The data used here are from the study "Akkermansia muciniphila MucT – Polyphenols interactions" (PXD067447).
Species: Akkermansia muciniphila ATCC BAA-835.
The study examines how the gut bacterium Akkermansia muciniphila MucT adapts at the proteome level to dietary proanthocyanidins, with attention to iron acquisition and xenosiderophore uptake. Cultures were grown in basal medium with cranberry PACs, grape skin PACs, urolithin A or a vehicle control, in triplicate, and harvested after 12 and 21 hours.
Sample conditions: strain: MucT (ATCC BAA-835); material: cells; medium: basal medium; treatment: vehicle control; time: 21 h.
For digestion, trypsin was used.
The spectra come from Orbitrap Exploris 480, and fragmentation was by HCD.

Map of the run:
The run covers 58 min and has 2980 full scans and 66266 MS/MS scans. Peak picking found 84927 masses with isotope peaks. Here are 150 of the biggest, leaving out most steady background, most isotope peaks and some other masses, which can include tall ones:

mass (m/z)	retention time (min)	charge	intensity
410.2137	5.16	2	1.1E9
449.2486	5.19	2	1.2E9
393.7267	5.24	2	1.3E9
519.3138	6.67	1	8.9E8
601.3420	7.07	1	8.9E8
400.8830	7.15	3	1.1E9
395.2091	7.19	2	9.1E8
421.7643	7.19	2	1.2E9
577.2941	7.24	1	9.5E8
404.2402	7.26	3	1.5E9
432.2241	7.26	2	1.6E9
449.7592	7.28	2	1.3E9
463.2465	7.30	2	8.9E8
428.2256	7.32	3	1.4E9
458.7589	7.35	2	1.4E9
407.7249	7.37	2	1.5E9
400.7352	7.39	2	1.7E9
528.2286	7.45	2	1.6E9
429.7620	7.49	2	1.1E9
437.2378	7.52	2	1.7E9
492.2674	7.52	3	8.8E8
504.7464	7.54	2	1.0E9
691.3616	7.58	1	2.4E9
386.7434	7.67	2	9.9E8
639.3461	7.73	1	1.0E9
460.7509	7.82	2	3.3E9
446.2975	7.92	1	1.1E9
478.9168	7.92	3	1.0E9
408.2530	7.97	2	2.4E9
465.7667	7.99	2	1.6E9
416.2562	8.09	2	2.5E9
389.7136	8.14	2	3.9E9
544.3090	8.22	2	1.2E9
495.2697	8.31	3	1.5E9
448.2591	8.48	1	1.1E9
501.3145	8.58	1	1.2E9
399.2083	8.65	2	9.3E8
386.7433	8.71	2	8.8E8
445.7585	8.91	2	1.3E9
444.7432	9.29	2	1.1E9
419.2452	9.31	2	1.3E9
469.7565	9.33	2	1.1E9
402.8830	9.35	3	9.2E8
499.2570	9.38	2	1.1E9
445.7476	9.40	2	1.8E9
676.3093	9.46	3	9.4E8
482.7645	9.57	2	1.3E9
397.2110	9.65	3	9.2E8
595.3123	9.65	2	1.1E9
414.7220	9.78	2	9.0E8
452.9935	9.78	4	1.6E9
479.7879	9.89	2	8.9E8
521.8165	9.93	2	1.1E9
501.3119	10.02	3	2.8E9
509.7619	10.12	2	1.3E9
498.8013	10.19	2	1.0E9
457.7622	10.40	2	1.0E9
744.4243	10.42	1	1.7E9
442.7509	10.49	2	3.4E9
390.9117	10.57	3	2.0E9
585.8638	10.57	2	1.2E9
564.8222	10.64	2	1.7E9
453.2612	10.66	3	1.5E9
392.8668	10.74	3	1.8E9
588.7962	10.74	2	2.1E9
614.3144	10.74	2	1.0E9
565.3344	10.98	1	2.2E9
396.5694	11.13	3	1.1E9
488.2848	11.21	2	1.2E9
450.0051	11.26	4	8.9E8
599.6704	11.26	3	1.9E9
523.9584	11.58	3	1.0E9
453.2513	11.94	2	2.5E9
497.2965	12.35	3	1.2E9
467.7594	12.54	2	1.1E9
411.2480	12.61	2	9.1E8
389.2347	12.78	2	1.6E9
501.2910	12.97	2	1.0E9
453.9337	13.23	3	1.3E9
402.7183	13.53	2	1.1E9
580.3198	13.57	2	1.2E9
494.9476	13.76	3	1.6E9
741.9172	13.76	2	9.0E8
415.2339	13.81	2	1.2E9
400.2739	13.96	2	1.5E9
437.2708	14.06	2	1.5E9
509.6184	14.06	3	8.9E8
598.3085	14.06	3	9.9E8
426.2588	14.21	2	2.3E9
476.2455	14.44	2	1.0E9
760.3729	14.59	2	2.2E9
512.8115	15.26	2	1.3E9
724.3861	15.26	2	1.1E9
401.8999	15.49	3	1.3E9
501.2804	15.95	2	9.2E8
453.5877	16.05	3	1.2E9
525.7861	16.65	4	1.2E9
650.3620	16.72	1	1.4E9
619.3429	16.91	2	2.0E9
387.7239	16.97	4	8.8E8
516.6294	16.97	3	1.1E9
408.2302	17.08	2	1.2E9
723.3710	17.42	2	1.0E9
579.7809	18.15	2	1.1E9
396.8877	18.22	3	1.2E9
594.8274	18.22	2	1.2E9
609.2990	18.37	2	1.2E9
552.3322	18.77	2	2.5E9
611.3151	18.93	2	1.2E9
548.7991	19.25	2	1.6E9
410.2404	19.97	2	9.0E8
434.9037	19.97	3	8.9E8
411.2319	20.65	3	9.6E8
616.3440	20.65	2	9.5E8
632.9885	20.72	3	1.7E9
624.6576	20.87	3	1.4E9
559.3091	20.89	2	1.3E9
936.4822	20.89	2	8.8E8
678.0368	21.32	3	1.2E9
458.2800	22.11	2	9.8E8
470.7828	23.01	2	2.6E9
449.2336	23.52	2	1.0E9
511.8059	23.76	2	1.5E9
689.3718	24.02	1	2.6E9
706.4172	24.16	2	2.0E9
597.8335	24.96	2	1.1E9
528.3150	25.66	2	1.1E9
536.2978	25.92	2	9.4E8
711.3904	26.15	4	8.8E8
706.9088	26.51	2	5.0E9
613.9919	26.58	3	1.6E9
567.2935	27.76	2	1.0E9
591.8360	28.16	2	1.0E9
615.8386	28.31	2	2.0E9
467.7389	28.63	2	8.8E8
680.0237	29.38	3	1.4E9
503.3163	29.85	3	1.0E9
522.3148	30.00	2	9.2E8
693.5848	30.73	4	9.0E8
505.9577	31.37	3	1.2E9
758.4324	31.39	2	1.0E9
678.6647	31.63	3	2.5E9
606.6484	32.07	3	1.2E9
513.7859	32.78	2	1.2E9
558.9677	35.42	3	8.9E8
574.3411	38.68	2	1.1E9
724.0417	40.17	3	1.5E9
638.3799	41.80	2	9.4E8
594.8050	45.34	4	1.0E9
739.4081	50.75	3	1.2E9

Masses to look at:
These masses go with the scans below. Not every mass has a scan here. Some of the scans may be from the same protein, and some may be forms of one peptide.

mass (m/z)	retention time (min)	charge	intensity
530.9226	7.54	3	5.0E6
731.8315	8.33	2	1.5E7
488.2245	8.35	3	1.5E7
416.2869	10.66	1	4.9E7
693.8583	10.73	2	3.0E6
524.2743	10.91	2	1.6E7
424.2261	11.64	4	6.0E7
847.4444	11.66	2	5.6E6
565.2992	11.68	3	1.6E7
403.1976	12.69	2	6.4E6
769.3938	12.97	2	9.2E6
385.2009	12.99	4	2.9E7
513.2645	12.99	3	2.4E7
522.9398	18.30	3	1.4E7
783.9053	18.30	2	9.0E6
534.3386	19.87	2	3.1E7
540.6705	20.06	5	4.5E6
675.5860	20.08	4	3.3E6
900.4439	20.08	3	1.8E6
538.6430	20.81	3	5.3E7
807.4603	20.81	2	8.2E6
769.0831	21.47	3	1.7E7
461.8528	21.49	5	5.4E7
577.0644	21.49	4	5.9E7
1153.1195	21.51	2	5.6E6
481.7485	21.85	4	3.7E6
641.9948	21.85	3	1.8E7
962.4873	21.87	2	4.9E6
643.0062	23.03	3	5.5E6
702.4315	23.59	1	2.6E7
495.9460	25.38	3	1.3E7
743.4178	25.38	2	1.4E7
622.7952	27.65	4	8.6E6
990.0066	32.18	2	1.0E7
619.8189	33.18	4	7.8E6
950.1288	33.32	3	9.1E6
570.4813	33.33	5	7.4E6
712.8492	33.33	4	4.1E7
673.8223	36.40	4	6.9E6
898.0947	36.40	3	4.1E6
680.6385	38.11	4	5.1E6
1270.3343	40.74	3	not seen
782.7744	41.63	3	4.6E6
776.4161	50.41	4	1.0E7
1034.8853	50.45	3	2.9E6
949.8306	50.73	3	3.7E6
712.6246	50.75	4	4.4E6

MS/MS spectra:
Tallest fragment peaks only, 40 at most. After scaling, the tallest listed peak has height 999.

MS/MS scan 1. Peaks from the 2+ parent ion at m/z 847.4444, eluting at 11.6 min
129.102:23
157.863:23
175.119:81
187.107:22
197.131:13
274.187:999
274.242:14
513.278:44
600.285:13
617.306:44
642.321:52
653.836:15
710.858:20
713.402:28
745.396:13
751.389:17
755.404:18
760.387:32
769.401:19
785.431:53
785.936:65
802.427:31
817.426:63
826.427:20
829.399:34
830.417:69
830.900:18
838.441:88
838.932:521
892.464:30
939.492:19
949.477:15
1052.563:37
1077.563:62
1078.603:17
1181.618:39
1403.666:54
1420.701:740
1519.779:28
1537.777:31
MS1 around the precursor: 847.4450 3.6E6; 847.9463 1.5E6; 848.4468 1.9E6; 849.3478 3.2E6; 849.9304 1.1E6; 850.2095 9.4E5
Peak labels: y1 +R at 175.119, y2 +V at 274.187, y5 +PMD at 617.306, y6 +K at 745.396, y7 +G at 802.427, y8 +H at 939.492, y9 +I at 1052.563, y10 +E at 1181.618, y13 +LNE at 1537.777, y13(2+) at 769.401, b4 at 513.278, b5 +E at 642.321, b6 +I at 755.404, b7 +H at 892.464, b8 +G at 949.477, b9 +K at 1077.563, b12 +PMD at 1420.701, b12(2+) at 710.858, b13 +V at 1519.779, b13(2+) at 760.387, y5-NH3 at 600.285, b12-NH3 at 1403.666, b13-H2O(2+) at 751.389, p-H2O(2+) at 838.441, p-NH3(2+) at 838.932
Proposed sequence: RLNEEIHGKPMDVR 99%
Source protein: NUDIX hydrolase (Amuc_0278, B2UMR4)

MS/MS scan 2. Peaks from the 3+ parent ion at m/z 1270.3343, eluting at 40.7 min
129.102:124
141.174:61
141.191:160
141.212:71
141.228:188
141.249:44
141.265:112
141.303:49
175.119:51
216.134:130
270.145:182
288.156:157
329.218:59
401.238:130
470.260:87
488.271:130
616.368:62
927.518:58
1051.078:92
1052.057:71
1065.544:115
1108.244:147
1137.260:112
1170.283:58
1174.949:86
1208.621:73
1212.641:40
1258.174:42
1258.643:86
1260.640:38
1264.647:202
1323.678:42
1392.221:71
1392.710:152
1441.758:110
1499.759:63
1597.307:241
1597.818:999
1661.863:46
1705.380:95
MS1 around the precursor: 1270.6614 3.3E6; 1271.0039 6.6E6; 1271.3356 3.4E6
Peak labels: y1 +R at 175.119, y18(2+) at 1051.078, y22(2+) at 1258.174, y23(2+) +M at 1323.678, y24(2+) +H at 1392.221, y25(2+) +V at 1441.758, y28(2+) +PVD at 1597.307, b3 +SSI at 288.156, b4 +L at 401.238, b5 +S at 488.271, b6 +K at 616.368, b9 +PVD at 927.518, b3-H2O at 270.145, b5-H2O at 470.260, p-NH3(3+) at 1264.647, internal LSK at 329.218
Proposed sequence: SSILSKPVDVHMGELDELSSSRPLEIPEQFSIIR 90%
Source protein: LamG domain-containing protein (Amuc_1989, B2UNT4)

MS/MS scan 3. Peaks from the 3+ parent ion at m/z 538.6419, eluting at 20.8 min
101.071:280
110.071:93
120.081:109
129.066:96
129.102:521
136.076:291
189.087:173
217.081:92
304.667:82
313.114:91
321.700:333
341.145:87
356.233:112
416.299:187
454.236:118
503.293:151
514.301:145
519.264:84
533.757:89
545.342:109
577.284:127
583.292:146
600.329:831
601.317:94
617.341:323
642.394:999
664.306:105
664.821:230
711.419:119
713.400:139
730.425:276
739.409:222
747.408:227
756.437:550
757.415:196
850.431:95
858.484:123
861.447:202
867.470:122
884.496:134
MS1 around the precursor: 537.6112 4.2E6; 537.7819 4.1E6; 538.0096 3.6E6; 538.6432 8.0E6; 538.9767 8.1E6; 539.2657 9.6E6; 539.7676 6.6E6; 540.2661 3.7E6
Peak labels: y3 +LRK at 416.299, y4 +E at 545.342, y5 +P at 642.394, y5(2+) at 321.700, y6 +N at 756.437, y7 +Q at 884.496, b3 +KVQ at 356.233, b4 +F at 503.293, b5 +N at 617.341, b6 +L at 730.425, b7 +Q at 858.484, y1-H2O at 129.102, y6-NH3 at 739.409, y7-NH3 at 867.470, b6-NH3 at 713.400, internal NPE at 341.145, Q immonium at 101.071, F immonium at 120.081
Proposed sequence: KVQFNLQNPELRK 99%
Source protein: LamG domain-containing protein (Amuc_1989, B2UNT4)

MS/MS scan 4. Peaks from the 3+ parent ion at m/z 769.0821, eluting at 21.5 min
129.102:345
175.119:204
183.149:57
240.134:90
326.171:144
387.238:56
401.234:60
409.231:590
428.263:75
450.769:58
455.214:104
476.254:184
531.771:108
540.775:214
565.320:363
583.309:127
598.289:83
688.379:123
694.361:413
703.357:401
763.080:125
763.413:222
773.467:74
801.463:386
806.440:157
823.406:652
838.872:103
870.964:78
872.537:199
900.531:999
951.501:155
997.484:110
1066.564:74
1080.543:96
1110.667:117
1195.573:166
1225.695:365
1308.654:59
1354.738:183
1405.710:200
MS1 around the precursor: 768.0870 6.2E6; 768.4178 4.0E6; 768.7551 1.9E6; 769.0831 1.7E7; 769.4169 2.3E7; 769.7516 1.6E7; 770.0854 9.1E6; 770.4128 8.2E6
Peak labels: y1 +R at 175.119, y3 +PH at 409.231, y5 +GV at 565.320, y6 +E at 694.361, y7 +E at 823.406, y8 +K at 951.501, y8(2+) at 476.254, y9 +E at 1080.543, y9(2+) at 540.775, y10 +D at 1195.573, y10(2+) at 598.289, y11 +L at 1308.654, y12 +P at 1405.710, y12(2+) at 703.357, b4 at 428.263, b6 +PY at 688.379, b7 +I at 801.463, b7(2+) at 401.234, b8 +V at 900.531, b8(2+) at 450.769, b10 +PL at 1110.667, b11 +D at 1225.695, b12 +E at 1354.738, b14(2+) +KE at 806.440, b15(2+) +E at 870.964, y9-H2O(2+) at 531.771, a7 at 773.467, a8 at 872.537, p-H2O(3+) at 763.080, p-NH3(3+) at 763.413, internal PLD at 326.171, internal PLDE at 455.214, internal PLDEK at 583.309
Proposed sequence: IASRPYIVPLDEKEEGVPHR 99%
Source protein: NUDIX hydrolase (Amuc_0278, B2UMR4)

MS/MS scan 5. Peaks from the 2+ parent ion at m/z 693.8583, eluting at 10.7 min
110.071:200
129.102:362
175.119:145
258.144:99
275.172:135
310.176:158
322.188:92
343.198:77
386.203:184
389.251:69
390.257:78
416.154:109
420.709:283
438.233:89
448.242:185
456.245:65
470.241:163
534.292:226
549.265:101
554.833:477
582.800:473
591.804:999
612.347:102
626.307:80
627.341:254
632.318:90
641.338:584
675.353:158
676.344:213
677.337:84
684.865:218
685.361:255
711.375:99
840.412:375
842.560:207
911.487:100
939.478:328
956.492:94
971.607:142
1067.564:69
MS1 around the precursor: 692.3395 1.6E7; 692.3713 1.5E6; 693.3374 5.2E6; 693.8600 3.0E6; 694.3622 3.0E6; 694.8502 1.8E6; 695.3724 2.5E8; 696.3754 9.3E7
Peak labels: y4 at 448.242, y6 +EV at 676.344, b6 at 711.375, b7 +E at 840.412, b7(2+) at 420.709, b8 +V at 939.478, b8(2+) at 470.241, b9 +K at 1067.564, b9(2+) at 534.292, b10(2+) +D at 591.804, b11(2+) +V at 641.338, b10-H2O(2+) at 582.800, a8 at 911.487, p-H2O(2+) at 684.865, internal VKD at 343.198, H immonium at 110.071, p-H2O(2+) isotope at 685.361
Proposed sequence: FRNHGVEVKDVS 99%
Source protein: YcxB-like protein domain-containing protein (Amuc_2047, B2UP86)

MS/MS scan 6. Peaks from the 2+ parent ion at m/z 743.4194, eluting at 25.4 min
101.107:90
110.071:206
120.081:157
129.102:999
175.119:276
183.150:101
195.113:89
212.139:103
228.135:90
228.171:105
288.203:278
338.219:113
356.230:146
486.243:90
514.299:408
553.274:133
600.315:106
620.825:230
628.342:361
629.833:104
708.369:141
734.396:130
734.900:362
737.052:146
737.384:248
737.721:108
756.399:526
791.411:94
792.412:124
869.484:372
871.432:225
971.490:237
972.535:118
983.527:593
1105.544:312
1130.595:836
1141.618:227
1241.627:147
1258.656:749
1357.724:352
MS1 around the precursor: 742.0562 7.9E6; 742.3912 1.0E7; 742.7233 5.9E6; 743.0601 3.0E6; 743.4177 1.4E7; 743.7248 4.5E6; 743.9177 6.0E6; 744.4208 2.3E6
Against scan 3, the neutral mass is about 128.08 Da lighter. Recurring here: scan 3's b3. Shifted by that mass: scan 3's y6 to 628.342 (y5 here), y7 to 756.399 (y6 here).
Peak labels: y1 +R at 175.119, y2 +L at 288.203, y4 +PE at 514.299, y5 +N at 628.342, y6 +Q at 756.399, y7 +L at 869.484, y8 +N at 983.527, y9 +F at 1130.595, y10 +Q at 1258.656, y10(2+) at 629.833, y11 +V at 1357.724, b2 +KV at 228.171, b3 +Q at 356.230, b8 at 972.535, y10-NH3 at 1241.627, y10-H2O(2+) at 620.825, b3-H2O at 338.219, b5-NH3 at 600.315, a1 at 101.107, p-NH3(2+) at 734.900, internal VQ at 228.135, F immonium at 120.081
Proposed sequence: KVQFNLQNPELR 90%
Source protein: LamG domain-containing protein (Amuc_1989, B2UNT4)

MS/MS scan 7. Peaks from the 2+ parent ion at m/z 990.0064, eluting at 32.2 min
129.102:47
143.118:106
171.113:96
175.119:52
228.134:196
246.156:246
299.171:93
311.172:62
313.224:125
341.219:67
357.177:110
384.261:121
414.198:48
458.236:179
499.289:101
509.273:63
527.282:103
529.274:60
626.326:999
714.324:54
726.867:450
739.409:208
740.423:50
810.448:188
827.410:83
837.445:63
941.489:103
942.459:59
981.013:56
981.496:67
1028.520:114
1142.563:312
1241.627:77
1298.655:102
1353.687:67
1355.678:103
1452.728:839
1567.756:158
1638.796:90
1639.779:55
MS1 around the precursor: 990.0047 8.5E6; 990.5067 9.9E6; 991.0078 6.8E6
Peak labels: y1 +R at 175.119, y2 +A at 246.156, y4 +PD at 458.236, y5 +A at 529.274, y6 +P at 626.326, y7 +L at 739.409, y8 +A at 810.448, y9 +M at 941.489, y10 +S at 1028.520, y11 +N at 1142.563, y12 +V at 1241.627, y13 +G at 1298.655, y14 +G at 1355.678, y15 +P at 1452.728, y15(2+) at 726.867, y16 +D at 1567.756, y17 +A at 1638.796, b2 +GI at 171.113, b3 +G at 228.134, b4 +L at 341.219, b6 +AD at 527.282, b10 at 837.445, b15 at 1353.687, b6-H2O at 509.273, a2 at 143.118, a4 at 313.224, a6 at 499.289, p-NH3(2+) at 981.496, internal PGGV at 311.172, internal GLAD at 357.177
Proposed sequence: GIGLADPGGVNSMALPAPDAR 99%
Source protein: Sodium/hydrogen exchanger (Amuc_0711, B2UQ13)

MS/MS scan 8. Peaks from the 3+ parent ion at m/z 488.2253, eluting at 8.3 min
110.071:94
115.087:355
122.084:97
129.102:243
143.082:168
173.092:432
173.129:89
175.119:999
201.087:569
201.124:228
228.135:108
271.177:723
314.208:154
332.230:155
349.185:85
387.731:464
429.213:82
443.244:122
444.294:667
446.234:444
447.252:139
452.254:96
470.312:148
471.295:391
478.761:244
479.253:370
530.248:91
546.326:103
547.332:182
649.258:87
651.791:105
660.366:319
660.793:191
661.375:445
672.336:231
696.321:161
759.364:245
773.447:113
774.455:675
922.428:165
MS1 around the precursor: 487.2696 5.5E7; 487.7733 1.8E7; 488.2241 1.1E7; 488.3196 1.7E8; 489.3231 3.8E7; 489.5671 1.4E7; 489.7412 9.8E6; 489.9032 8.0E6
Peak labels: y1 +R at 175.119, y3 +SS at 349.185, y4 +P at 446.234, y6 +PE at 672.336, y7 +S at 759.364, y8 +Y at 922.428, y9(2+) +H at 530.248, y12(2+) +SSS at 660.793, y13(2+) +A at 696.321, b2 +AA at 143.082, y4-NH3 at 429.213, y12-H2O(2+) at 651.791, a2 at 115.087, H immonium at 110.071
Proposed sequence: AASSSHYSPEPSSR 99%
Source protein: Rhomboid family protein (Amuc_0787, B2UQ86)

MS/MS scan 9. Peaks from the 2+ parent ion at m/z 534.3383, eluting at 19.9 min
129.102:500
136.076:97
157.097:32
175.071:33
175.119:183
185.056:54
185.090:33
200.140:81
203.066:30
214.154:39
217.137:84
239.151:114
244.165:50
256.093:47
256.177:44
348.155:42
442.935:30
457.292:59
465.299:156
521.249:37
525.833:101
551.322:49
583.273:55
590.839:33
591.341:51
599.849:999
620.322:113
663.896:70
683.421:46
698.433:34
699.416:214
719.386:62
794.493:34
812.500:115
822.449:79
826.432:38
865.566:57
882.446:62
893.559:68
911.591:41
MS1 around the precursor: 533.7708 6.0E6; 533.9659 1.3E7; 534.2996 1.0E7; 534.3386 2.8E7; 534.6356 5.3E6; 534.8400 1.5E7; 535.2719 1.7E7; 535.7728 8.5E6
Peak labels: y1 +R at 175.119, y6 at 699.416, y7 +I at 812.500, b2 +VR at 256.177, b7 at 794.493, b8 +V at 893.559, b2-NH3 at 239.151, a8 at 865.566
Proposed sequence: VRIPLQSVR 99%
Source protein: LamG domain-containing protein (Amuc_1989, B2UNT4)

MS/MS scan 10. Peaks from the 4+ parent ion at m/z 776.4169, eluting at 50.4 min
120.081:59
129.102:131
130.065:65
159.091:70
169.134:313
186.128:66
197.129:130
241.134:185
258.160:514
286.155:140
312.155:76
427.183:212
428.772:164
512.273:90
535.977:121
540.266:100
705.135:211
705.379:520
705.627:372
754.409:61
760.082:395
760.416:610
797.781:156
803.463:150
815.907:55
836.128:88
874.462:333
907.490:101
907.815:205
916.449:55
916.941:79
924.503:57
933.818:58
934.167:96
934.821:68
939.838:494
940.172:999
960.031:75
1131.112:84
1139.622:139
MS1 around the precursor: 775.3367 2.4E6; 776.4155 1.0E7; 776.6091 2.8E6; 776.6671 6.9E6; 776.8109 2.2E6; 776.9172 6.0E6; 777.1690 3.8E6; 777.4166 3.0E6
Peak labels: y7(2+) at 428.772, y13(2+) at 803.463, y13(3+) at 535.977, y19(2+) at 1139.622, y19(3+) at 760.082, y20(3+) +L at 797.781, y21(3+) +D at 836.128, y22(3+) +D at 874.462, y23(3+) +V at 907.490, y24(3+) +P at 939.838, b2 +WV at 286.155, y19-NH3(2+) at 1131.112, a2 at 258.160, internal PVD at 312.155, internal PVDD at 427.183, internal PVDDL at 540.266, F immonium at 120.081, W immonium at 159.091, y19(3+) isotope at 760.416, y24(3+) isotope at 940.172
Proposed sequence: WVPVDDLPELAFDHRDIIDLALERVR 90%
Source protein: NUDIX hydrolase (Amuc_0278, B2UMR4)

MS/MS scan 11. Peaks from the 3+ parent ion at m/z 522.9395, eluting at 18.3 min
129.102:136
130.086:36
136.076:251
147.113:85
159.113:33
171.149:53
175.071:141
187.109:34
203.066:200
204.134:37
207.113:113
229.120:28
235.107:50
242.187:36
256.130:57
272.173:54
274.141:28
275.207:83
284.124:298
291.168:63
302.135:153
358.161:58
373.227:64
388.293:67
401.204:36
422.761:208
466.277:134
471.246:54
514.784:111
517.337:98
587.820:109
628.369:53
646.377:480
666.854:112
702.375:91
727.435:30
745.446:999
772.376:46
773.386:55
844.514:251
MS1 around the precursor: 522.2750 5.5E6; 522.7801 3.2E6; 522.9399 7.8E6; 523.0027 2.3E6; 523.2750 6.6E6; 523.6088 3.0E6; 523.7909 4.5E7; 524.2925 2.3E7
Peak labels: y1 +K at 147.113, y2 +G at 204.134, y3 +S at 291.168, y11(2+) at 587.820, y13(2+) +GT at 666.854, y14(2+) +A at 702.375, b2 +YA at 235.107, y1-H2O at 129.102, y1-NH3 at 130.086, y2-NH3 at 187.109, y3-NH3 at 274.141, a2 at 207.113, internal GTP at 256.130, Y immonium at 136.076
Proposed sequence: YAGTPFRNNAALSGK 90%
Source protein: Mg chelatase, subunit ChlI (Amuc_0788, B2UQ87)

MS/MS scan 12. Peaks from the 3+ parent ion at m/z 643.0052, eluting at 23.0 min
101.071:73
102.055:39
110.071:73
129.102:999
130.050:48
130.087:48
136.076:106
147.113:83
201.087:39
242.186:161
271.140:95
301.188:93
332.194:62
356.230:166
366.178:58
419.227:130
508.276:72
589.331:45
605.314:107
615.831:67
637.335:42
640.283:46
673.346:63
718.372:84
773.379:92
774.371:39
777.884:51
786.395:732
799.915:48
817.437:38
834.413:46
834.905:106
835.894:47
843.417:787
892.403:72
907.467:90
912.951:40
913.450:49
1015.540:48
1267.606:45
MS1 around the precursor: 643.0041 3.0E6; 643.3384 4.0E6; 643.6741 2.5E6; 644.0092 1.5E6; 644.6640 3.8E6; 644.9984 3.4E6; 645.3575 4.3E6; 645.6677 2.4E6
Peak labels: y1 +K at 147.113, y3 +GQ at 332.194, y4 +S at 419.227, y6 +AV at 589.331, y7 +E at 718.372, y8 +V at 817.437, y11(2+) +RAW at 615.831, y12(2+) +D at 673.346, y14(2+) +PE at 786.395, y15(2+) +N at 843.417, y16(2+) +K at 907.467, y16(3+) at 605.314, b2 +IK at 242.186, b3 +N at 356.230, y1-H2O at 129.102, y1-NH3 at 130.087, y14-NH3(2+) at 777.884, y15-H2O(2+) at 834.413, y15-NH3(2+) at 834.905, p-NH3(3+) at 637.335, internal EA at 201.087, Q immonium at 101.071, E immonium at 102.055
Proposed sequence: IKNPEDRAWVEAVSGQK 98%
Source protein: NUDIX hydrolase (Amuc_0278, B2UMR4)

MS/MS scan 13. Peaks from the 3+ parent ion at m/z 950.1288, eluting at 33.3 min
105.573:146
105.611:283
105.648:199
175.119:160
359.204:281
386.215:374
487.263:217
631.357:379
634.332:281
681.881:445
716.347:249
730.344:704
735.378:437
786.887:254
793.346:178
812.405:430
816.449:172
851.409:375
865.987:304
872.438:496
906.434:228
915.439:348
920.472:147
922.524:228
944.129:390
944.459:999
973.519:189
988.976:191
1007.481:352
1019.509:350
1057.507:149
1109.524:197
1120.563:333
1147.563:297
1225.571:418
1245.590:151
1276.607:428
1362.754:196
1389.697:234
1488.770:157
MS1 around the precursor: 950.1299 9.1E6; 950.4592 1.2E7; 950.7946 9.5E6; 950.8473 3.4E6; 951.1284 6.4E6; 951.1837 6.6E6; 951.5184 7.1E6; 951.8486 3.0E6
Peak labels: y1 +R at 175.119, y3 +PS at 359.204, y5 +GA at 487.263, y6 +F at 634.332, y7 +T at 735.378, y8 +H at 872.438, y9 +F at 1019.509, y10 +Q at 1147.563, y11 +E at 1276.607, y12 +L at 1389.697, y14(2+) +PH at 812.405, b5 at 631.357, b8 +MTG at 920.472, b11 +MSS at 1225.571, b13(2+) +PH at 730.344, b14(2+) +L at 786.887, b15(2+) +E at 851.409, b16(2+) +Q at 915.439, b17(2+) +F at 988.976, b18(2+) +H at 1057.507, b22(2+) at 1245.590, b16-H2O(2+) at 906.434, p-H2O(3+) at 944.129, p-NH3(3+) at 944.459
Proposed sequence: RVLFDMTGMSSPHLEQFHTFGAPSR 99%
Source protein: NUDIX hydrolase (Amuc_0278, B2UMR4)

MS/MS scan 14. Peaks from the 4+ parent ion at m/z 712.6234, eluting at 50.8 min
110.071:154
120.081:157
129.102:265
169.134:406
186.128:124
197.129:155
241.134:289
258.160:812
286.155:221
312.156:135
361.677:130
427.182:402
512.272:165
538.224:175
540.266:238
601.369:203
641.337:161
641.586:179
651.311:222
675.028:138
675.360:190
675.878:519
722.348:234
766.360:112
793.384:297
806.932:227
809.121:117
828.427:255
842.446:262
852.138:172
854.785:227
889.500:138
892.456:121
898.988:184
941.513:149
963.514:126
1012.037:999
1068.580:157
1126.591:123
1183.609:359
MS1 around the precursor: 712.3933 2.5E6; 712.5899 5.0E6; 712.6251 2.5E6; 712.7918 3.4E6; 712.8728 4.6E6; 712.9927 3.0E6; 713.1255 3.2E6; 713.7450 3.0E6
Compared with scan 10, the neutral mass is about 255.17 Da lighter. The peaks in common include that scan's b2. Shifted by that mass, divided by the ion's charge: scan 10's y13(2+) to 675.878 (y11(2+) here), y19(2+) to 1012.037 (y17(2+) here), y19(3+) to 675.028 (y17(3+) here), y24(3+) to 854.785 (y22(3+) here).
Peak labels: y5 at 601.369, y11(2+) at 675.878, y13(2+) +FD at 806.932, y14(2+) +A at 842.446, y15(2+) +L at 898.988, y16(2+) +E at 963.514, y17(2+) +P at 1012.037, y17(3+) at 675.028, y18(2+) +L at 1068.580, y20(2+) +DD at 1183.609, y22(3+) +PV at 854.785, y22(4+) at 641.337, b2 +WV at 286.155, a2 at 258.160, internal VP-CO at 169.134, internal VP at 197.129, internal PVD at 312.156, internal PVDD at 427.182, internal PVDDL at 540.266, H immonium at 110.071, F immonium at 120.081, y22(4+) isotope at 641.586, y17(3+) isotope at 675.360
Proposed sequence: WVPVDDLPELAFDHRDIIDLALER 90%
Source protein: NUDIX hydrolase (Amuc_0278, B2UMR4)
Likely co-fragmented peptide: HAEEALAAVLESIKEGVKESGKVQIIGFGTFATK (5+), giving b5 at 538.224, b6 at 651.311, b7 at 722.348, b8 at 793.384, y8 at 828.427, b9 at 892.456, y9 at 941.513

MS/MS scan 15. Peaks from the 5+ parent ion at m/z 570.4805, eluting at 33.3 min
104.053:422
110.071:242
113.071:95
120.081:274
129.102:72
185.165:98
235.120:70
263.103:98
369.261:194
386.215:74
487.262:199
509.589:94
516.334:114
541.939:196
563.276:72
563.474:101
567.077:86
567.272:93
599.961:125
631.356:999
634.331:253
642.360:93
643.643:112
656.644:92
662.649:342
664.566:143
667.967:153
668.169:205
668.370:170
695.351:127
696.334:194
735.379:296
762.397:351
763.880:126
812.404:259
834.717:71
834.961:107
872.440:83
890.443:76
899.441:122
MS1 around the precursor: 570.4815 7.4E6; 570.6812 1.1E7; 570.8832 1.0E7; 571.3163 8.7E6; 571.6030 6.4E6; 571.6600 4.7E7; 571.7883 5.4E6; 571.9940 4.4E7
Same neutral mass as scan 13, at another charge and at about the same time. Recurring here: that scan's b5, y5, y6, y7, y8 and y14(2+).
Peak labels: y5 at 487.262, y6 +F at 634.331, y7 +T at 735.379, y8 +H at 872.440, y12(2+) at 695.351, y13(2+) +H at 763.880, y13(3+) at 509.589, y14(2+) +P at 812.404, y14(3+) at 541.939, y16(2+) +SS at 899.441, y16(3+) at 599.961, y17(3+) +M at 643.643, y18(3+) +G at 662.649, y19(3+) +T at 696.334, b3 +RVL at 369.261, b4 +F at 516.334, b5 +D at 631.356, b6 +M at 762.397, b2-NH3(2+) at 120.081, p-NH3(5+) at 567.077, internal PH at 235.120, internal FD at 263.103, M immonium at 104.053, H immonium at 110.071, p-NH3(5+) isotope at 567.272
Proposed sequence: RVLFDMTGMSSPHLEQFHTFGAPSR 99%
Source protein: NUDIX hydrolase (Amuc_0278, B2UMR4)

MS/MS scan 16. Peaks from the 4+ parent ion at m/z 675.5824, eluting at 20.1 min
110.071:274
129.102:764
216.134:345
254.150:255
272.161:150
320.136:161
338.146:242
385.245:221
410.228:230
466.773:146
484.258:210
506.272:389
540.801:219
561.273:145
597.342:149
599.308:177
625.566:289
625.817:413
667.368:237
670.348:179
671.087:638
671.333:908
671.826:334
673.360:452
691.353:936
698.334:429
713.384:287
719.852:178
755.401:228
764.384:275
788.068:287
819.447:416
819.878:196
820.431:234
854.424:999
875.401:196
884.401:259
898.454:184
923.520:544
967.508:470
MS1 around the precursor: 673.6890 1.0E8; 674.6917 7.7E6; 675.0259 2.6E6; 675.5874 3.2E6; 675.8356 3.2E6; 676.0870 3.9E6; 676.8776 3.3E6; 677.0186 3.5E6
Peak labels: y4 at 506.272, y6 +GQ at 691.353, y7 +K at 819.447, y7(2+) at 410.228, y8(2+) +I at 466.773, y12(2+) at 719.852, y21(3+) at 788.068, y22(4+) +H at 625.566, b3 +EAH at 338.146, b15(2+) at 819.878, b16(2+) +E at 884.401, b3-H2O at 320.136, b16-H2O(2+) at 875.401, p-H2O(4+) at 671.087, p-NH3(4+) at 671.333, H immonium at 110.071, y22(4+) isotope at 625.817
Proposed sequence: EAHAPRDKDAAVDFDEIKGQPYAR 90%
Source protein: Mg chelatase, subunit ChlI (Amuc_0788, B2UQ87)
Likely co-fragmented peptide: ASLLLGVHQGNSR (2+), giving b3 at 272.161, b4 at 385.245, y5 at 561.273, y6 at 698.334, y8 at 854.424, y9 at 967.508

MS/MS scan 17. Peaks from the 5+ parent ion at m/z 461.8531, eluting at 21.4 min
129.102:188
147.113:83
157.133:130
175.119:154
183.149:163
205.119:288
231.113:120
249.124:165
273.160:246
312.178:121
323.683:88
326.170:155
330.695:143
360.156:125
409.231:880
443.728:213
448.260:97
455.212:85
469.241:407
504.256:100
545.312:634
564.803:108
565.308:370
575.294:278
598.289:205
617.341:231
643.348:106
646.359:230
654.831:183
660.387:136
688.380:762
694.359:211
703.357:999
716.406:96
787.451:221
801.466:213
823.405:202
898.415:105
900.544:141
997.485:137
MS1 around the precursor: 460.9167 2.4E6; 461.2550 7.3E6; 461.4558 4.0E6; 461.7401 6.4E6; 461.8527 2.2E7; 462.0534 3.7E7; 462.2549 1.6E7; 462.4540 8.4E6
Same neutral mass as scan 4, in a different charge state and at about the same time. The peaks in common include that scan's b6, b7, y1, y3, y6, y7, y10(2+) and y12(2+).
Peak labels: y1 +R at 175.119, y2 +H at 312.178, y3 +P at 409.231, y3(2+) at 205.119, y6 +EGV at 694.359, y7 +E at 823.405, y10(2+) +DEK at 598.289, y11(2+) +L at 654.831, y12(2+) +P at 703.357, y12(3+) at 469.241, b6 at 688.380, b7 +I at 801.466, a2 at 157.133, a6 at 660.387, internal PLD at 326.170, internal PLDE at 455.212, internal SRPY at 504.256
Proposed sequence: IASRPYIVPLDEKEEGVPHR 99%
Source protein: NUDIX hydrolase (Amuc_0278, B2UMR4)

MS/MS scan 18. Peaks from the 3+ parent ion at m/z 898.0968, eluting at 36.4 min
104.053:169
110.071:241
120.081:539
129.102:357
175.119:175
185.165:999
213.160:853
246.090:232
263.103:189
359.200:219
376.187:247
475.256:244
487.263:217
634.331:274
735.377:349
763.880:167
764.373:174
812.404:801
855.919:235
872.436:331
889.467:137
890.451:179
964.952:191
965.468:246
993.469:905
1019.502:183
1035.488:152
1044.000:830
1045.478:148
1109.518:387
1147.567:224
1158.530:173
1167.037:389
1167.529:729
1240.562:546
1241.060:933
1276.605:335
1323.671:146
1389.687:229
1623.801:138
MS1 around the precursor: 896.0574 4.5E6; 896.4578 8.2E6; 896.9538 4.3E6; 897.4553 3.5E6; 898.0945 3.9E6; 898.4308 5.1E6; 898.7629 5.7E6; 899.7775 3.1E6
Relative to scan 13, this peptide measures about 156.10 Da lighter. Recurring here: scan 13's y6, y7, y8, y9, y10, y11, y12 and y14(2+). Moved by the same mass, divided by the ion's charge: scan 13's b5 to 475.256 (b4 here), b8 to 764.373 (b7 here), b22(2+) to 1167.529 (b21(2+) here).
Peak labels: y1 +R at 175.119, y3 +PS at 359.200, y5 +GA at 487.263, y6 +F at 634.331, y7 +T at 735.377, y8 +H at 872.436, y9 +F at 1019.502, y10 +Q at 1147.567, y11 +E at 1276.605, y12 +L at 1389.687, y13(2+) +H at 763.880, y14 +P at 1623.801, y14(2+) at 812.404, y15(2+) +S at 855.919, y17(2+) +MS at 964.952, y18(2+) +G at 993.469, y19(2+) +T at 1044.000, y20(2+) +M at 1109.518, y21(2+) +D at 1167.037, y22(2+) +F at 1240.562, b2 +VL at 213.160, b4 +FD at 475.256, b7 +MTG at 764.373, b21(2+) at 1167.529, y19-NH3(2+) at 1035.488, b21-H2O(2+) at 1158.530, a2 at 185.165, internal FD at 263.103, internal LFD at 376.187, M immonium at 104.053, H immonium at 110.071, F immonium at 120.081, y22(2+) isotope at 1241.060
Proposed sequence: VLFDMTGMSSPHLEQFHTFGAPSR 99%
Source protein: NUDIX hydrolase (Amuc_0278, B2UMR4)

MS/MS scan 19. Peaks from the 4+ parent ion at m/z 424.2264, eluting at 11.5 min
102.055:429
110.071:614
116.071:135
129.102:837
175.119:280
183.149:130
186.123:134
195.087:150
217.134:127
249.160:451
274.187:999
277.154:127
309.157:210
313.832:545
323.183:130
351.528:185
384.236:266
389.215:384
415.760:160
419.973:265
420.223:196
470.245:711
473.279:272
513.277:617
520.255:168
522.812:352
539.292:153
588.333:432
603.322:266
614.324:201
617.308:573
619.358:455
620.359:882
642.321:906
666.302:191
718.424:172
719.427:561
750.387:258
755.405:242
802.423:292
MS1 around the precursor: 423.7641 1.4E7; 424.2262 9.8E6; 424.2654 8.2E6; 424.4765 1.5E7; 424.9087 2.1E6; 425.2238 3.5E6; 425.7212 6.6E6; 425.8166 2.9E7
The same neutral mass as scan 1, at another charge and at about the same time. The peaks in common include that scan's b4, b5, b6, y1, y2, y5 and y7.
Peak labels: y1 +R at 175.119, y2 +V at 274.187, y3 +D at 389.215, y4 +M at 520.255, y5 +P at 617.308, y5(2+) at 309.157, y7 +GK at 802.423, y8(2+) +H at 470.245, y8(3+) at 313.832, y9(3+) +I at 351.528, b3 +RLN at 384.236, b4 +E at 513.277, b5 +E at 642.321, b6 +I at 755.405, b9(2+) +HGK at 539.292, a5 at 614.324, p-NH3(4+) at 419.973, internal GK at 186.123, internal HG at 195.087, internal HGK at 323.183, E immonium at 102.055, H immonium at 110.071, p-NH3(4+) isotope at 420.223
Proposed sequence: RLNEEIHGKPMDVR 99%
Source protein: NUDIX hydrolase (Amuc_0278, B2UMR4)

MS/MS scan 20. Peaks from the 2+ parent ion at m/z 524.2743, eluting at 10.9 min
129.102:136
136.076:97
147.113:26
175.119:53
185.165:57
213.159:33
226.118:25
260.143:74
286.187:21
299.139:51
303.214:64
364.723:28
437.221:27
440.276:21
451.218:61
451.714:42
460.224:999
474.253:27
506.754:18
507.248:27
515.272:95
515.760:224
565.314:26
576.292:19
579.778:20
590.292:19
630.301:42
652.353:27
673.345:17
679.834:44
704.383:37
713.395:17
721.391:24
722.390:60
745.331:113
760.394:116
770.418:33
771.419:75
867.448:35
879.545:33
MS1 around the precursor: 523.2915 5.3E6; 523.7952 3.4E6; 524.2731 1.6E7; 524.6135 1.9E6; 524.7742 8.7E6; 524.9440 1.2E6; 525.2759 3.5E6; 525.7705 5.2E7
Peak labels: y1 +K at 147.113, y2 +R at 303.214, y4 +FD at 565.314, b4 at 630.301, b5 +D at 745.331, b6(2+) +R at 451.218, y1-H2O at 129.102, y2-NH3 at 286.187, y5-NH3 at 704.383, y6-NH3 at 867.448, a2 at 299.139, p-H2O(2+) at 515.272, p-NH3(2+) at 515.760, Y immonium at 136.076
Proposed sequence: YYRFDRK 99%
Source protein: NUDIX hydrolase (Amuc_0278, B2UMR4)

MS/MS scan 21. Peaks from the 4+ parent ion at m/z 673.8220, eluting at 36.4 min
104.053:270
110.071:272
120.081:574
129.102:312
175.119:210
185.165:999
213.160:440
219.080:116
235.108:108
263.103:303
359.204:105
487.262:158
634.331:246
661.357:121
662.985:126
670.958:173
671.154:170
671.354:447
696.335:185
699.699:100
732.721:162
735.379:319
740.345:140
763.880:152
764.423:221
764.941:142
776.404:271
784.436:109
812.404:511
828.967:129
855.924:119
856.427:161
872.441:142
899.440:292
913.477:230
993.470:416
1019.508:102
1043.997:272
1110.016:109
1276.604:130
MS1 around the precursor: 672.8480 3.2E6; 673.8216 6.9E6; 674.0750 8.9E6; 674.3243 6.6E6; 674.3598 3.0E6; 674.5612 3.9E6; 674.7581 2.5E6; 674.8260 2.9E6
The same neutral mass as scan 18, in a different charge state and at about the same time. Recurring here: that scan's y8, y9, y11, y13(2+), y14(2+), y15(2+), y18(2+) and y19(2+).
Peak labels: y1 +R at 175.119, y3 +PS at 359.204, y5 +GA at 487.262, y6 +F at 634.331, y7 +T at 735.379, y8 +H at 872.441, y9 +F at 1019.508, y11 +EQ at 1276.604, y13(2+) +HL at 763.880, y14(2+) +P at 812.404, y15(2+) +S at 855.924, y16(2+) +S at 899.440, y18(2+) +GM at 993.470, y19(2+) +T at 1043.997, y19(3+) at 696.335, b2 +VL at 213.160, a2 at 185.165, internal MS at 219.080, internal FD-CO at 235.108, internal FD at 263.103, M immonium at 104.053, H immonium at 110.071, F immonium at 120.081, y15(2+) isotope at 856.427
Proposed sequence: VLFDMTGMSSPHLEQFHTFGAPSR 99%
Source protein: NUDIX hydrolase (Amuc_0278, B2UMR4)

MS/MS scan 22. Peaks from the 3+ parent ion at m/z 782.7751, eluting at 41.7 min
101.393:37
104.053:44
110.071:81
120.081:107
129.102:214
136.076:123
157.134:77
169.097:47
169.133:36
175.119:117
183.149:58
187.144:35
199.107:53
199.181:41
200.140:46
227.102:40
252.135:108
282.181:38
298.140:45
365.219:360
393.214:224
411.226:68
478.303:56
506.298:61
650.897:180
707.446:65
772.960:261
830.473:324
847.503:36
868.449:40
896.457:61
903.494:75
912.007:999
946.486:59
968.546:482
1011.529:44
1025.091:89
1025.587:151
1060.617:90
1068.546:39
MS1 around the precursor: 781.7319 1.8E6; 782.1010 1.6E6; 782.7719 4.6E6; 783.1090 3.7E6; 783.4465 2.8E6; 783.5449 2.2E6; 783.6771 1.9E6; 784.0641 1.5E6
Peak labels: y1 +R at 175.119, y11(2+) at 650.897, y12(2+) +L at 707.446, y13(2+) +M at 772.960, y14(2+) +D at 830.473, y15(2+) +Y at 912.007, y16(2+) +I at 968.546, y17(2+) +L at 1025.091, y18(2+) +A at 1060.617, b2 +EP at 227.102, b3 +A at 298.140, b4 +L at 411.226, y15-NH3(2+) at 903.494, b4-H2O at 393.214, b5-H2O at 506.298, a2 at 199.107, internal PA at 169.097, internal AK at 200.140, internal PAL at 282.181, M immonium at 104.053, F immonium at 120.081, Y immonium at 136.076, y17(2+) isotope at 1025.587
Proposed sequence: EPALIYDMLPAKFTALQLRR 90%
Source protein: NUDIX hydrolase (Amuc_0278, B2UMR4)

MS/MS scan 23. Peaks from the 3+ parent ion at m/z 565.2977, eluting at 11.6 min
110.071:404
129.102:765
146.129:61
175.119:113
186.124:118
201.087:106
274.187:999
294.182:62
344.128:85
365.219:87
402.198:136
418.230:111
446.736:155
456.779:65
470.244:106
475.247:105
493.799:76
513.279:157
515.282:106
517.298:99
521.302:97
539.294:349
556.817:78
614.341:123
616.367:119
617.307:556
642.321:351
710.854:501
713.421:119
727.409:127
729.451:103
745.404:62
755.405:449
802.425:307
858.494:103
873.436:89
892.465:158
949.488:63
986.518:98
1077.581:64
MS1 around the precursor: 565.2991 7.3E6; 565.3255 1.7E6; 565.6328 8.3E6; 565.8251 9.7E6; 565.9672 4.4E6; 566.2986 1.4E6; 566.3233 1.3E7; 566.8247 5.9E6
The same neutral mass as scan 1, in a different charge state and at about the same time. The peaks in common include scan 1's b8, b9, b12(2+), y1, y2, y5, y6 and y7.
Peak labels: y1 +R at 175.119, y2 +V at 274.187, y5 +PMD at 617.307, y6 +K at 745.404, y7 +G at 802.425, y8(2+) +H at 470.244, b4 at 513.279, b5 +E at 642.321, b6 +I at 755.405, b7 +H at 892.465, b7(2+) at 446.736, b8 +G at 949.488, b8(2+) at 475.247, b9 +K at 1077.581, b9(2+) at 539.294, b12(2+) +PMD at 710.854, a6 at 727.409, internal GK at 186.124, internal PMD at 344.128, H immonium at 110.071
Proposed sequence: RLNEEIHGKPMDVR 99%
Source protein: NUDIX hydrolase (Amuc_0278, B2UMR4)
Likely co-fragmented peptide: SGKEIVVKAEA (2+), giving b4 at 402.198, y4 at 418.230, b5 at 515.282, y5 at 517.298, y6 at 616.367, b7 at 713.421, y7 at 729.451, y8 at 858.494

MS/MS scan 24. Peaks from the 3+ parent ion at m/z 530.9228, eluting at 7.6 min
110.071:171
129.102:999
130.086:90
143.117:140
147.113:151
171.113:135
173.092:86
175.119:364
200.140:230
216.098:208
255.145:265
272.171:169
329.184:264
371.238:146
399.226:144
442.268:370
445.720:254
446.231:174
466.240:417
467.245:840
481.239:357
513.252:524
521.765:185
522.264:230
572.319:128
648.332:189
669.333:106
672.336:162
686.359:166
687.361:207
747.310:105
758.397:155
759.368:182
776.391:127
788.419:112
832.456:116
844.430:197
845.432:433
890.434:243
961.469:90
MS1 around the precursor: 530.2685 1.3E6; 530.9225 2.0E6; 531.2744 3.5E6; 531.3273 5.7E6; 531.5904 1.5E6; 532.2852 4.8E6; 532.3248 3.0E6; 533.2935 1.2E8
Relative to scan 8, the neutral mass is about 128.09 Da heavier. Shared peaks include that scan's y1, y4, y6 and y7.
Peak labels: y1 +R at 175.119, y4 +PSS at 446.231, y6 +PE at 672.336, y7 +S at 759.368, b2 +KA at 200.140, b7 at 669.333, H immonium at 110.071
Proposed sequence: KAASSSHYSPEPSSR 90%
Source protein: Rhomboid family protein (Amuc_0787, B2UQ86)

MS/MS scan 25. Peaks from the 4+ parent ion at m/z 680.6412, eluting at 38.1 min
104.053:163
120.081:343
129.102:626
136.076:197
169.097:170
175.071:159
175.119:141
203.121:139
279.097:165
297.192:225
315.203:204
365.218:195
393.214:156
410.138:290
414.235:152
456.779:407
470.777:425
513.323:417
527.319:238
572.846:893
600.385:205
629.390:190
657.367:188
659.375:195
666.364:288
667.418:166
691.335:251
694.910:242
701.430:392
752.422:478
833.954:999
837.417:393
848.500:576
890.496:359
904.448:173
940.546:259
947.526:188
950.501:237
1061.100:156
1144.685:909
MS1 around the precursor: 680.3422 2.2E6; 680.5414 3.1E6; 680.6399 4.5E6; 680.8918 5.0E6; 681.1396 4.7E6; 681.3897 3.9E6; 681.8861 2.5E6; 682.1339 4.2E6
Peak labels: y1 +R at 175.119, y5 at 600.385, y6 +T at 701.430, y7 +F at 848.500, y10 +PAK at 1144.685, y10(2+) at 572.846, y11(2+) +L at 629.390, y12(2+) +M at 694.910, y13(2+) +D at 752.422, y14(2+) +Y at 833.954, y15(2+) +I at 890.496, b2 +SS at 175.071, b6 at 659.375, b8(2+) +PA at 414.235, b9 +L at 940.546, b9(2+) at 470.777, b10(2+) +I at 527.319, b12(2+) +YD at 666.364, internal PA at 169.097, internal YD at 279.097, internal PAK at 297.192, internal SVK at 315.203, internal YDM at 410.138, M immonium at 104.053, F immonium at 120.081, Y immonium at 136.076
Proposed sequence: SSVKKEPALIYDMLPAKFTALQLR 90%
Source protein: NUDIX hydrolase (Amuc_0278, B2UMR4)

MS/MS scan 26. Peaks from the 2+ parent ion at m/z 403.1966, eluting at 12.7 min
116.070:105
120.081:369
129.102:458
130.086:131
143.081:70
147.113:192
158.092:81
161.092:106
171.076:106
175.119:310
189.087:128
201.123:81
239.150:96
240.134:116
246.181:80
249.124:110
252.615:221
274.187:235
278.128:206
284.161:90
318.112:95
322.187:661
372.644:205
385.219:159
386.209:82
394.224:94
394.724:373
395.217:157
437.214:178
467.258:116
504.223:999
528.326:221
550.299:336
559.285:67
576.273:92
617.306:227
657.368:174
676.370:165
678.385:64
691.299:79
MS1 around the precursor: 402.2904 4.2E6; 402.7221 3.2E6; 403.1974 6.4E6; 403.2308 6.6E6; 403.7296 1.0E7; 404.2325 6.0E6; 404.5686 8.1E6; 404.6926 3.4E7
Peak labels: y1 +R at 175.119, y2 +C at 278.128, y4 +PE at 504.223, y4(2+) at 252.615, y5 +L at 617.306, b2 +ST at 189.087, y1-NH3 at 158.092, b2-H2O at 171.076, b3-H2O at 284.161, a2 at 161.092
Proposed sequence: STLPECR 99%
Source protein: LamG domain-containing protein (Amuc_1989, B2UNT4)

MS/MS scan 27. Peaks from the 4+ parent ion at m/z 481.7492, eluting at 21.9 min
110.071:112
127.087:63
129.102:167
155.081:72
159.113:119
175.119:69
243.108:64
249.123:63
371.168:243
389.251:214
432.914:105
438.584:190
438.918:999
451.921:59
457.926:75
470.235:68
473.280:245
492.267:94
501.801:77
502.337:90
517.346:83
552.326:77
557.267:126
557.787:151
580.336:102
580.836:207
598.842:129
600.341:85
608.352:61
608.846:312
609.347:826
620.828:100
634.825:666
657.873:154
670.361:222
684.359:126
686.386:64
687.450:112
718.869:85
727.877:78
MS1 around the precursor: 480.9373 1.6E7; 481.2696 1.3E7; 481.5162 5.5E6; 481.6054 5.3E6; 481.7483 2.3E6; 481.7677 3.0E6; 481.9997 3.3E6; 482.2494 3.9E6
Peak labels: y2 +HS at 243.108, y4 +AG at 371.168, y5 +V at 470.235, y6 +S at 557.267, b8(2+) at 492.267, b9(2+) +M at 557.787, b11(2+) +PG at 634.825, b12(2+) +V at 684.359, b13(2+) +S at 727.877, b2-NH3(2+) at 127.087, b13-H2O(2+) at 718.869, H immonium at 110.071
Proposed sequence: IRAELDREMPGVSVAGHS 90%
Source protein: Sodium/hydrogen exchanger (Amuc_0711, B2UQ13)

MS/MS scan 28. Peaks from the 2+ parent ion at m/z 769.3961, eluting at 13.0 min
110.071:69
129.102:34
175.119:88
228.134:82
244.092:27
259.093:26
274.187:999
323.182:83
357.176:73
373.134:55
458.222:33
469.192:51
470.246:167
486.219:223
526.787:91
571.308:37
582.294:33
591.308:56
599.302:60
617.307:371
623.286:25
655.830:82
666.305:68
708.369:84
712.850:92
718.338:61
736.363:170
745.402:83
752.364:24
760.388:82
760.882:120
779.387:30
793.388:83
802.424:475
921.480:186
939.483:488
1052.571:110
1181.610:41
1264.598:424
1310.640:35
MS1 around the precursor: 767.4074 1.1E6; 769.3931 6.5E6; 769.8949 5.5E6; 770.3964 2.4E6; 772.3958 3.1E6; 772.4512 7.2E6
Compared with scan 23, the neutral mass is about 156.09 Da lighter. The peaks in common include scan 23's y1, y2, y5, y6, y7 and y8(2+). Moved by the same mass: that scan's b4 to 357.176 (b3 here), b5 to 486.219 (b4 here), b6 to 599.302 (b5 here), b7 to 736.363 (b6 here), b8 to 793.388 (b7 here).
Peak labels: y1 +R at 175.119, y2 +V at 274.187, y5 +PMD at 617.307, y6 +K at 745.402, y7 +G at 802.424, y8 +H at 939.483, y8(2+) at 470.246, y9 +I at 1052.571, y9(2+) at 526.787, y10 +E at 1181.610, y10(2+) at 591.308, y11(2+) +E at 655.830, y12(2+) +N at 712.850, b2 +LN at 228.134, b3 +E at 357.176, b4 +E at 486.219, b5 +I at 599.302, b6 +H at 736.363, b7 +G at 793.388, b8 +K at 921.480, b11 +PMD at 1264.598, b4-NH3 at 469.192, a4 at 458.222, a5 at 571.308, a6 at 708.369, p-H2O(2+) at 760.388, p-NH3(2+) at 760.882, internal NE at 244.092, internal EE at 259.093, internal HGK at 323.182, internal NEE at 373.134, H immonium at 110.071
Proposed sequence: LNEEIHGKPMDVR 99%
Source protein: NUDIX hydrolase (Amuc_0278, B2UMR4)

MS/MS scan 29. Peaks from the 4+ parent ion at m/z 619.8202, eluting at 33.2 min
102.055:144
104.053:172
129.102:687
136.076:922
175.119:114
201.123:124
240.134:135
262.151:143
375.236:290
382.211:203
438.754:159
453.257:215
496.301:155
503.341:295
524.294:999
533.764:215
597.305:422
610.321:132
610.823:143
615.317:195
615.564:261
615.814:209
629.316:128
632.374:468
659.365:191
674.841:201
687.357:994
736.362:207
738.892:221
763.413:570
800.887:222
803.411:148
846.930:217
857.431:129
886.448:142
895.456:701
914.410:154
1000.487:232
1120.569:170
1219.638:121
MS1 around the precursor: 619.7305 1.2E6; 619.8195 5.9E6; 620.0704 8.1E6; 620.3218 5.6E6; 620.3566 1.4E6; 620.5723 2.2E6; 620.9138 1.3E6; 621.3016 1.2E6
Peak labels: y1 +R at 175.119, y2 +S at 262.151, y3 +I at 375.236, y5 +EK at 632.374, y6 +M at 763.413, y6(2+) at 382.211, y7(2+) +I at 438.754, y9 +DE at 1120.569, y10 +V at 1219.638, y10(2+) at 610.321, y11(2+) +E at 674.841, y12(2+) +K at 738.892, y13(2+) +E at 803.411, y14(2+) +S at 846.930, y15(2+) +P at 895.456, y15(3+) at 597.305, b4 at 453.257, b5 +A at 524.294, b6 +Y at 687.357, b9 +PSE at 1000.487, b11(2+) +KE at 629.316, b13(2+) +VD at 736.362, b14(2+) +E at 800.887, b15(2+) +I at 857.431, y15-H2O(2+) at 886.448, a5 at 496.301, a6 at 659.365, p-H2O(4+) at 615.317, p-NH3(4+) at 615.564, internal IS at 201.123, E immonium at 102.055, M immonium at 104.053, Y immonium at 136.076, y10(2+) isotope at 610.823, p-NH3(4+) isotope at 615.814
Proposed sequence: RPAQAYPSEKEVDEIMEKISR 99%
Source protein: Rhomboid family protein (Amuc_0787, B2UQ86)

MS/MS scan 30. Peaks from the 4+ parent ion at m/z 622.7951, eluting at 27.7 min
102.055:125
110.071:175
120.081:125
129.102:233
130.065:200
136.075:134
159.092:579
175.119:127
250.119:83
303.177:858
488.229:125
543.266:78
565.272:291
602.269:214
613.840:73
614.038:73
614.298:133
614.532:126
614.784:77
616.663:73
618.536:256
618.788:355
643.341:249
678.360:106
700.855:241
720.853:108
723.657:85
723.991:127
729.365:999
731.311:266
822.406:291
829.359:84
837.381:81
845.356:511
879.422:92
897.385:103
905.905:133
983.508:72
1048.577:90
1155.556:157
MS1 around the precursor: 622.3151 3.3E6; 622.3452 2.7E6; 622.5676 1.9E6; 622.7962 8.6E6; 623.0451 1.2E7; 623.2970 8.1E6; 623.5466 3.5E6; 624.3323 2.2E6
Peak labels: y1 +R at 175.119, y2 +Q at 303.177, y4 +FD at 565.272, y5 +L at 678.360, y10(2+) at 643.341, y11(2+) +D at 700.855, y12(2+) +G at 729.365, y13(2+) +W at 822.406, y14(2+) +N at 879.422, b4 at 488.229, b5 +N at 602.269, b6 +E at 731.311, b7 +N at 845.356, b14(2+) at 837.381, b15(2+) +H at 905.905, y12-NH3(2+) at 720.853, b15-NH3(2+) at 897.385, p-NH3(4+) at 618.536, E immonium at 102.055, H immonium at 110.071, F immonium at 120.081, W immonium at 159.092, p-NH3(4+) isotope at 618.788
Proposed sequence: MRAENENWGDTVRNHLFDQR 99%
Source protein: Rhomboid family protein (Amuc_0787, B2UQ86)

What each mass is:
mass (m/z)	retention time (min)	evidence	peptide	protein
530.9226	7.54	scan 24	KAASSSHYSPEPSSR	Rhomboid family protein (B2UQ86)
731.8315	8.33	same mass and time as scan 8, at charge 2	AASSSHYSPEPSSR	Rhomboid family protein (B2UQ86)
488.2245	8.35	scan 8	AASSSHYSPEPSSR	Rhomboid family protein (B2UQ86)
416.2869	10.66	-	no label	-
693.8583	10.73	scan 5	FRNHGVEVKDVS	YcxB-like protein domain-containing protein (B2UP86)
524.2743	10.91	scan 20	YYRFDRK	NUDIX hydrolase (B2UMR4)
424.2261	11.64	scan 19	RLNEEIHGKPMDVR	NUDIX hydrolase (B2UMR4)
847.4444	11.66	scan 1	RLNEEIHGKPMDVR	NUDIX hydrolase (B2UMR4)
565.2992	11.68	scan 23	RLNEEIHGKPMDVR	NUDIX hydrolase (B2UMR4)
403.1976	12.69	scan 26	STLPECR	LamG domain-containing protein (B2UNT4)
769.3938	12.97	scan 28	LNEEIHGKPMDVR	NUDIX hydrolase (B2UMR4)
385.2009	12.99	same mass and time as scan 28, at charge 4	LNEEIHGKPMDVR	NUDIX hydrolase (B2UMR4)
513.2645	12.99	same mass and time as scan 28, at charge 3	LNEEIHGKPMDVR	NUDIX hydrolase (B2UMR4)
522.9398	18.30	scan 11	YAGTPFRNNAALSGK	Mg chelatase, subunit ChlI (B2UQ87)
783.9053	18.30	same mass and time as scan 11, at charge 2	YAGTPFRNNAALSGK	Mg chelatase, subunit ChlI (B2UQ87)
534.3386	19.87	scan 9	VRIPLQSVR	LamG domain-containing protein (B2UNT4)
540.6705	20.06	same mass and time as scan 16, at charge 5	EAHAPRDKDAAVDFDEIKGQPYAR	Mg chelatase, subunit ChlI (B2UQ87)
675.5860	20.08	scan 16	EAHAPRDKDAAVDFDEIKGQPYAR	Mg chelatase, subunit ChlI (B2UQ87)
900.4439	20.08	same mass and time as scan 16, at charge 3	EAHAPRDKDAAVDFDEIKGQPYAR	Mg chelatase, subunit ChlI (B2UQ87)
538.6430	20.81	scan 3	KVQFNLQNPELRK	LamG domain-containing protein (B2UNT4)
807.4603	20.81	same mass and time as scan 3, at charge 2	KVQFNLQNPELRK	LamG domain-containing protein (B2UNT4)
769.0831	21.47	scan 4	IASRPYIVPLDEKEEGVPHR	NUDIX hydrolase (B2UMR4)
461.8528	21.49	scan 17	IASRPYIVPLDEKEEGVPHR	NUDIX hydrolase (B2UMR4)
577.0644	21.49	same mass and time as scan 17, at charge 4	IASRPYIVPLDEKEEGVPHR	NUDIX hydrolase (B2UMR4)
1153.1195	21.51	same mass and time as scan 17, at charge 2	IASRPYIVPLDEKEEGVPHR	NUDIX hydrolase (B2UMR4)
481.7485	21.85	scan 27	IRAELDREMPGVSVAGHS	Sodium/hydrogen exchanger (B2UQ13)
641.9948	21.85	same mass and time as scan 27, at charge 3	IRAELDREMPGVSVAGHS	Sodium/hydrogen exchanger (B2UQ13)
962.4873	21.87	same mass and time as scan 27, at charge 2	IRAELDREMPGVSVAGHS	Sodium/hydrogen exchanger (B2UQ13)
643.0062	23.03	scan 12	IKNPEDRAWVEAVSGQK	NUDIX hydrolase (B2UMR4)
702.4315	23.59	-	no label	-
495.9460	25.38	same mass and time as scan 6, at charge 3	KVQFNLQNPELR	LamG domain-containing protein (B2UNT4)
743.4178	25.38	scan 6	KVQFNLQNPELR	LamG domain-containing protein (B2UNT4)
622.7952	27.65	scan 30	MRAENENWGDTVRNHLFDQR	Rhomboid family protein (B2UQ86)
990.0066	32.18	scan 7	GIGLADPGGVNSMALPAPDAR	Sodium/hydrogen exchanger (B2UQ13)
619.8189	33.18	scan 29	RPAQAYPSEKEVDEIMEKISR	Rhomboid family protein (B2UQ86)
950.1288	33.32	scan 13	RVLFDMTGMSSPHLEQFHTFGAPSR	NUDIX hydrolase (B2UMR4)
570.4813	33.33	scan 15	RVLFDMTGMSSPHLEQFHTFGAPSR	NUDIX hydrolase (B2UMR4)
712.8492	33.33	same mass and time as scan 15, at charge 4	RVLFDMTGMSSPHLEQFHTFGAPSR	NUDIX hydrolase (B2UMR4)
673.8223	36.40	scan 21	VLFDMTGMSSPHLEQFHTFGAPSR	NUDIX hydrolase (B2UMR4)
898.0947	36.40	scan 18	VLFDMTGMSSPHLEQFHTFGAPSR	NUDIX hydrolase (B2UMR4)
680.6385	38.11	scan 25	SSVKKEPALIYDMLPAKFTALQLR	NUDIX hydrolase (B2UMR4)
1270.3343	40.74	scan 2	SSILSKPVDVHMGELDELSSSRPLEIPEQFSIIR	LamG domain-containing protein (B2UNT4)
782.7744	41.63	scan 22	EPALIYDMLPAKFTALQLRR	NUDIX hydrolase (B2UMR4)
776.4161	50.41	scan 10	WVPVDDLPELAFDHRDIIDLALERVR	NUDIX hydrolase (B2UMR4)
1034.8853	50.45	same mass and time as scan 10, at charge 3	WVPVDDLPELAFDHRDIIDLALERVR	NUDIX hydrolase (B2UMR4)
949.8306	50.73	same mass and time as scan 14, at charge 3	WVPVDDLPELAFDHRDIIDLALER	NUDIX hydrolase (B2UMR4)
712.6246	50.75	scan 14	WVPVDDLPELAFDHRDIIDLALER	NUDIX hydrolase (B2UMR4)

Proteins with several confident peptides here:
- Scans 1, 4, 10, 12, 13, 14, 15, 17, 18, 19, 20, 21, 22, 23, 25 and 28: 11 peptides of NUDIX hydrolase (Amuc_0278, B2UMR4). These scans cover residues 62-103, 133-196, 202-221 and 225-231 of its 240 residues.
- Scans 2, 3, 6, 9 and 26: 5 peptides of LamG domain-containing protein (Amuc_1989, B2UNT4). These scans cover residues 53-86, 150-156 and 445-466 of its 475 residues.
- Scans 7 and 27: 2 peptides of Sodium/hydrogen exchanger (Amuc_0711, B2UQ13). These scans cover residues 398-418 and 564-581 of its 581 residues.
- Scans 8, 24, 29 and 30: 4 peptides of Rhomboid family protein (Amuc_0787, B2UQ86). These scans cover residues 1-20 and 236-271 of its 291 residues.
- Scans 11 and 16: 2 peptides of Mg chelatase, subunit ChlI (Amuc_0788, B2UQ87). These scans cover residues 182-205 and 428-442 of its 511 residues.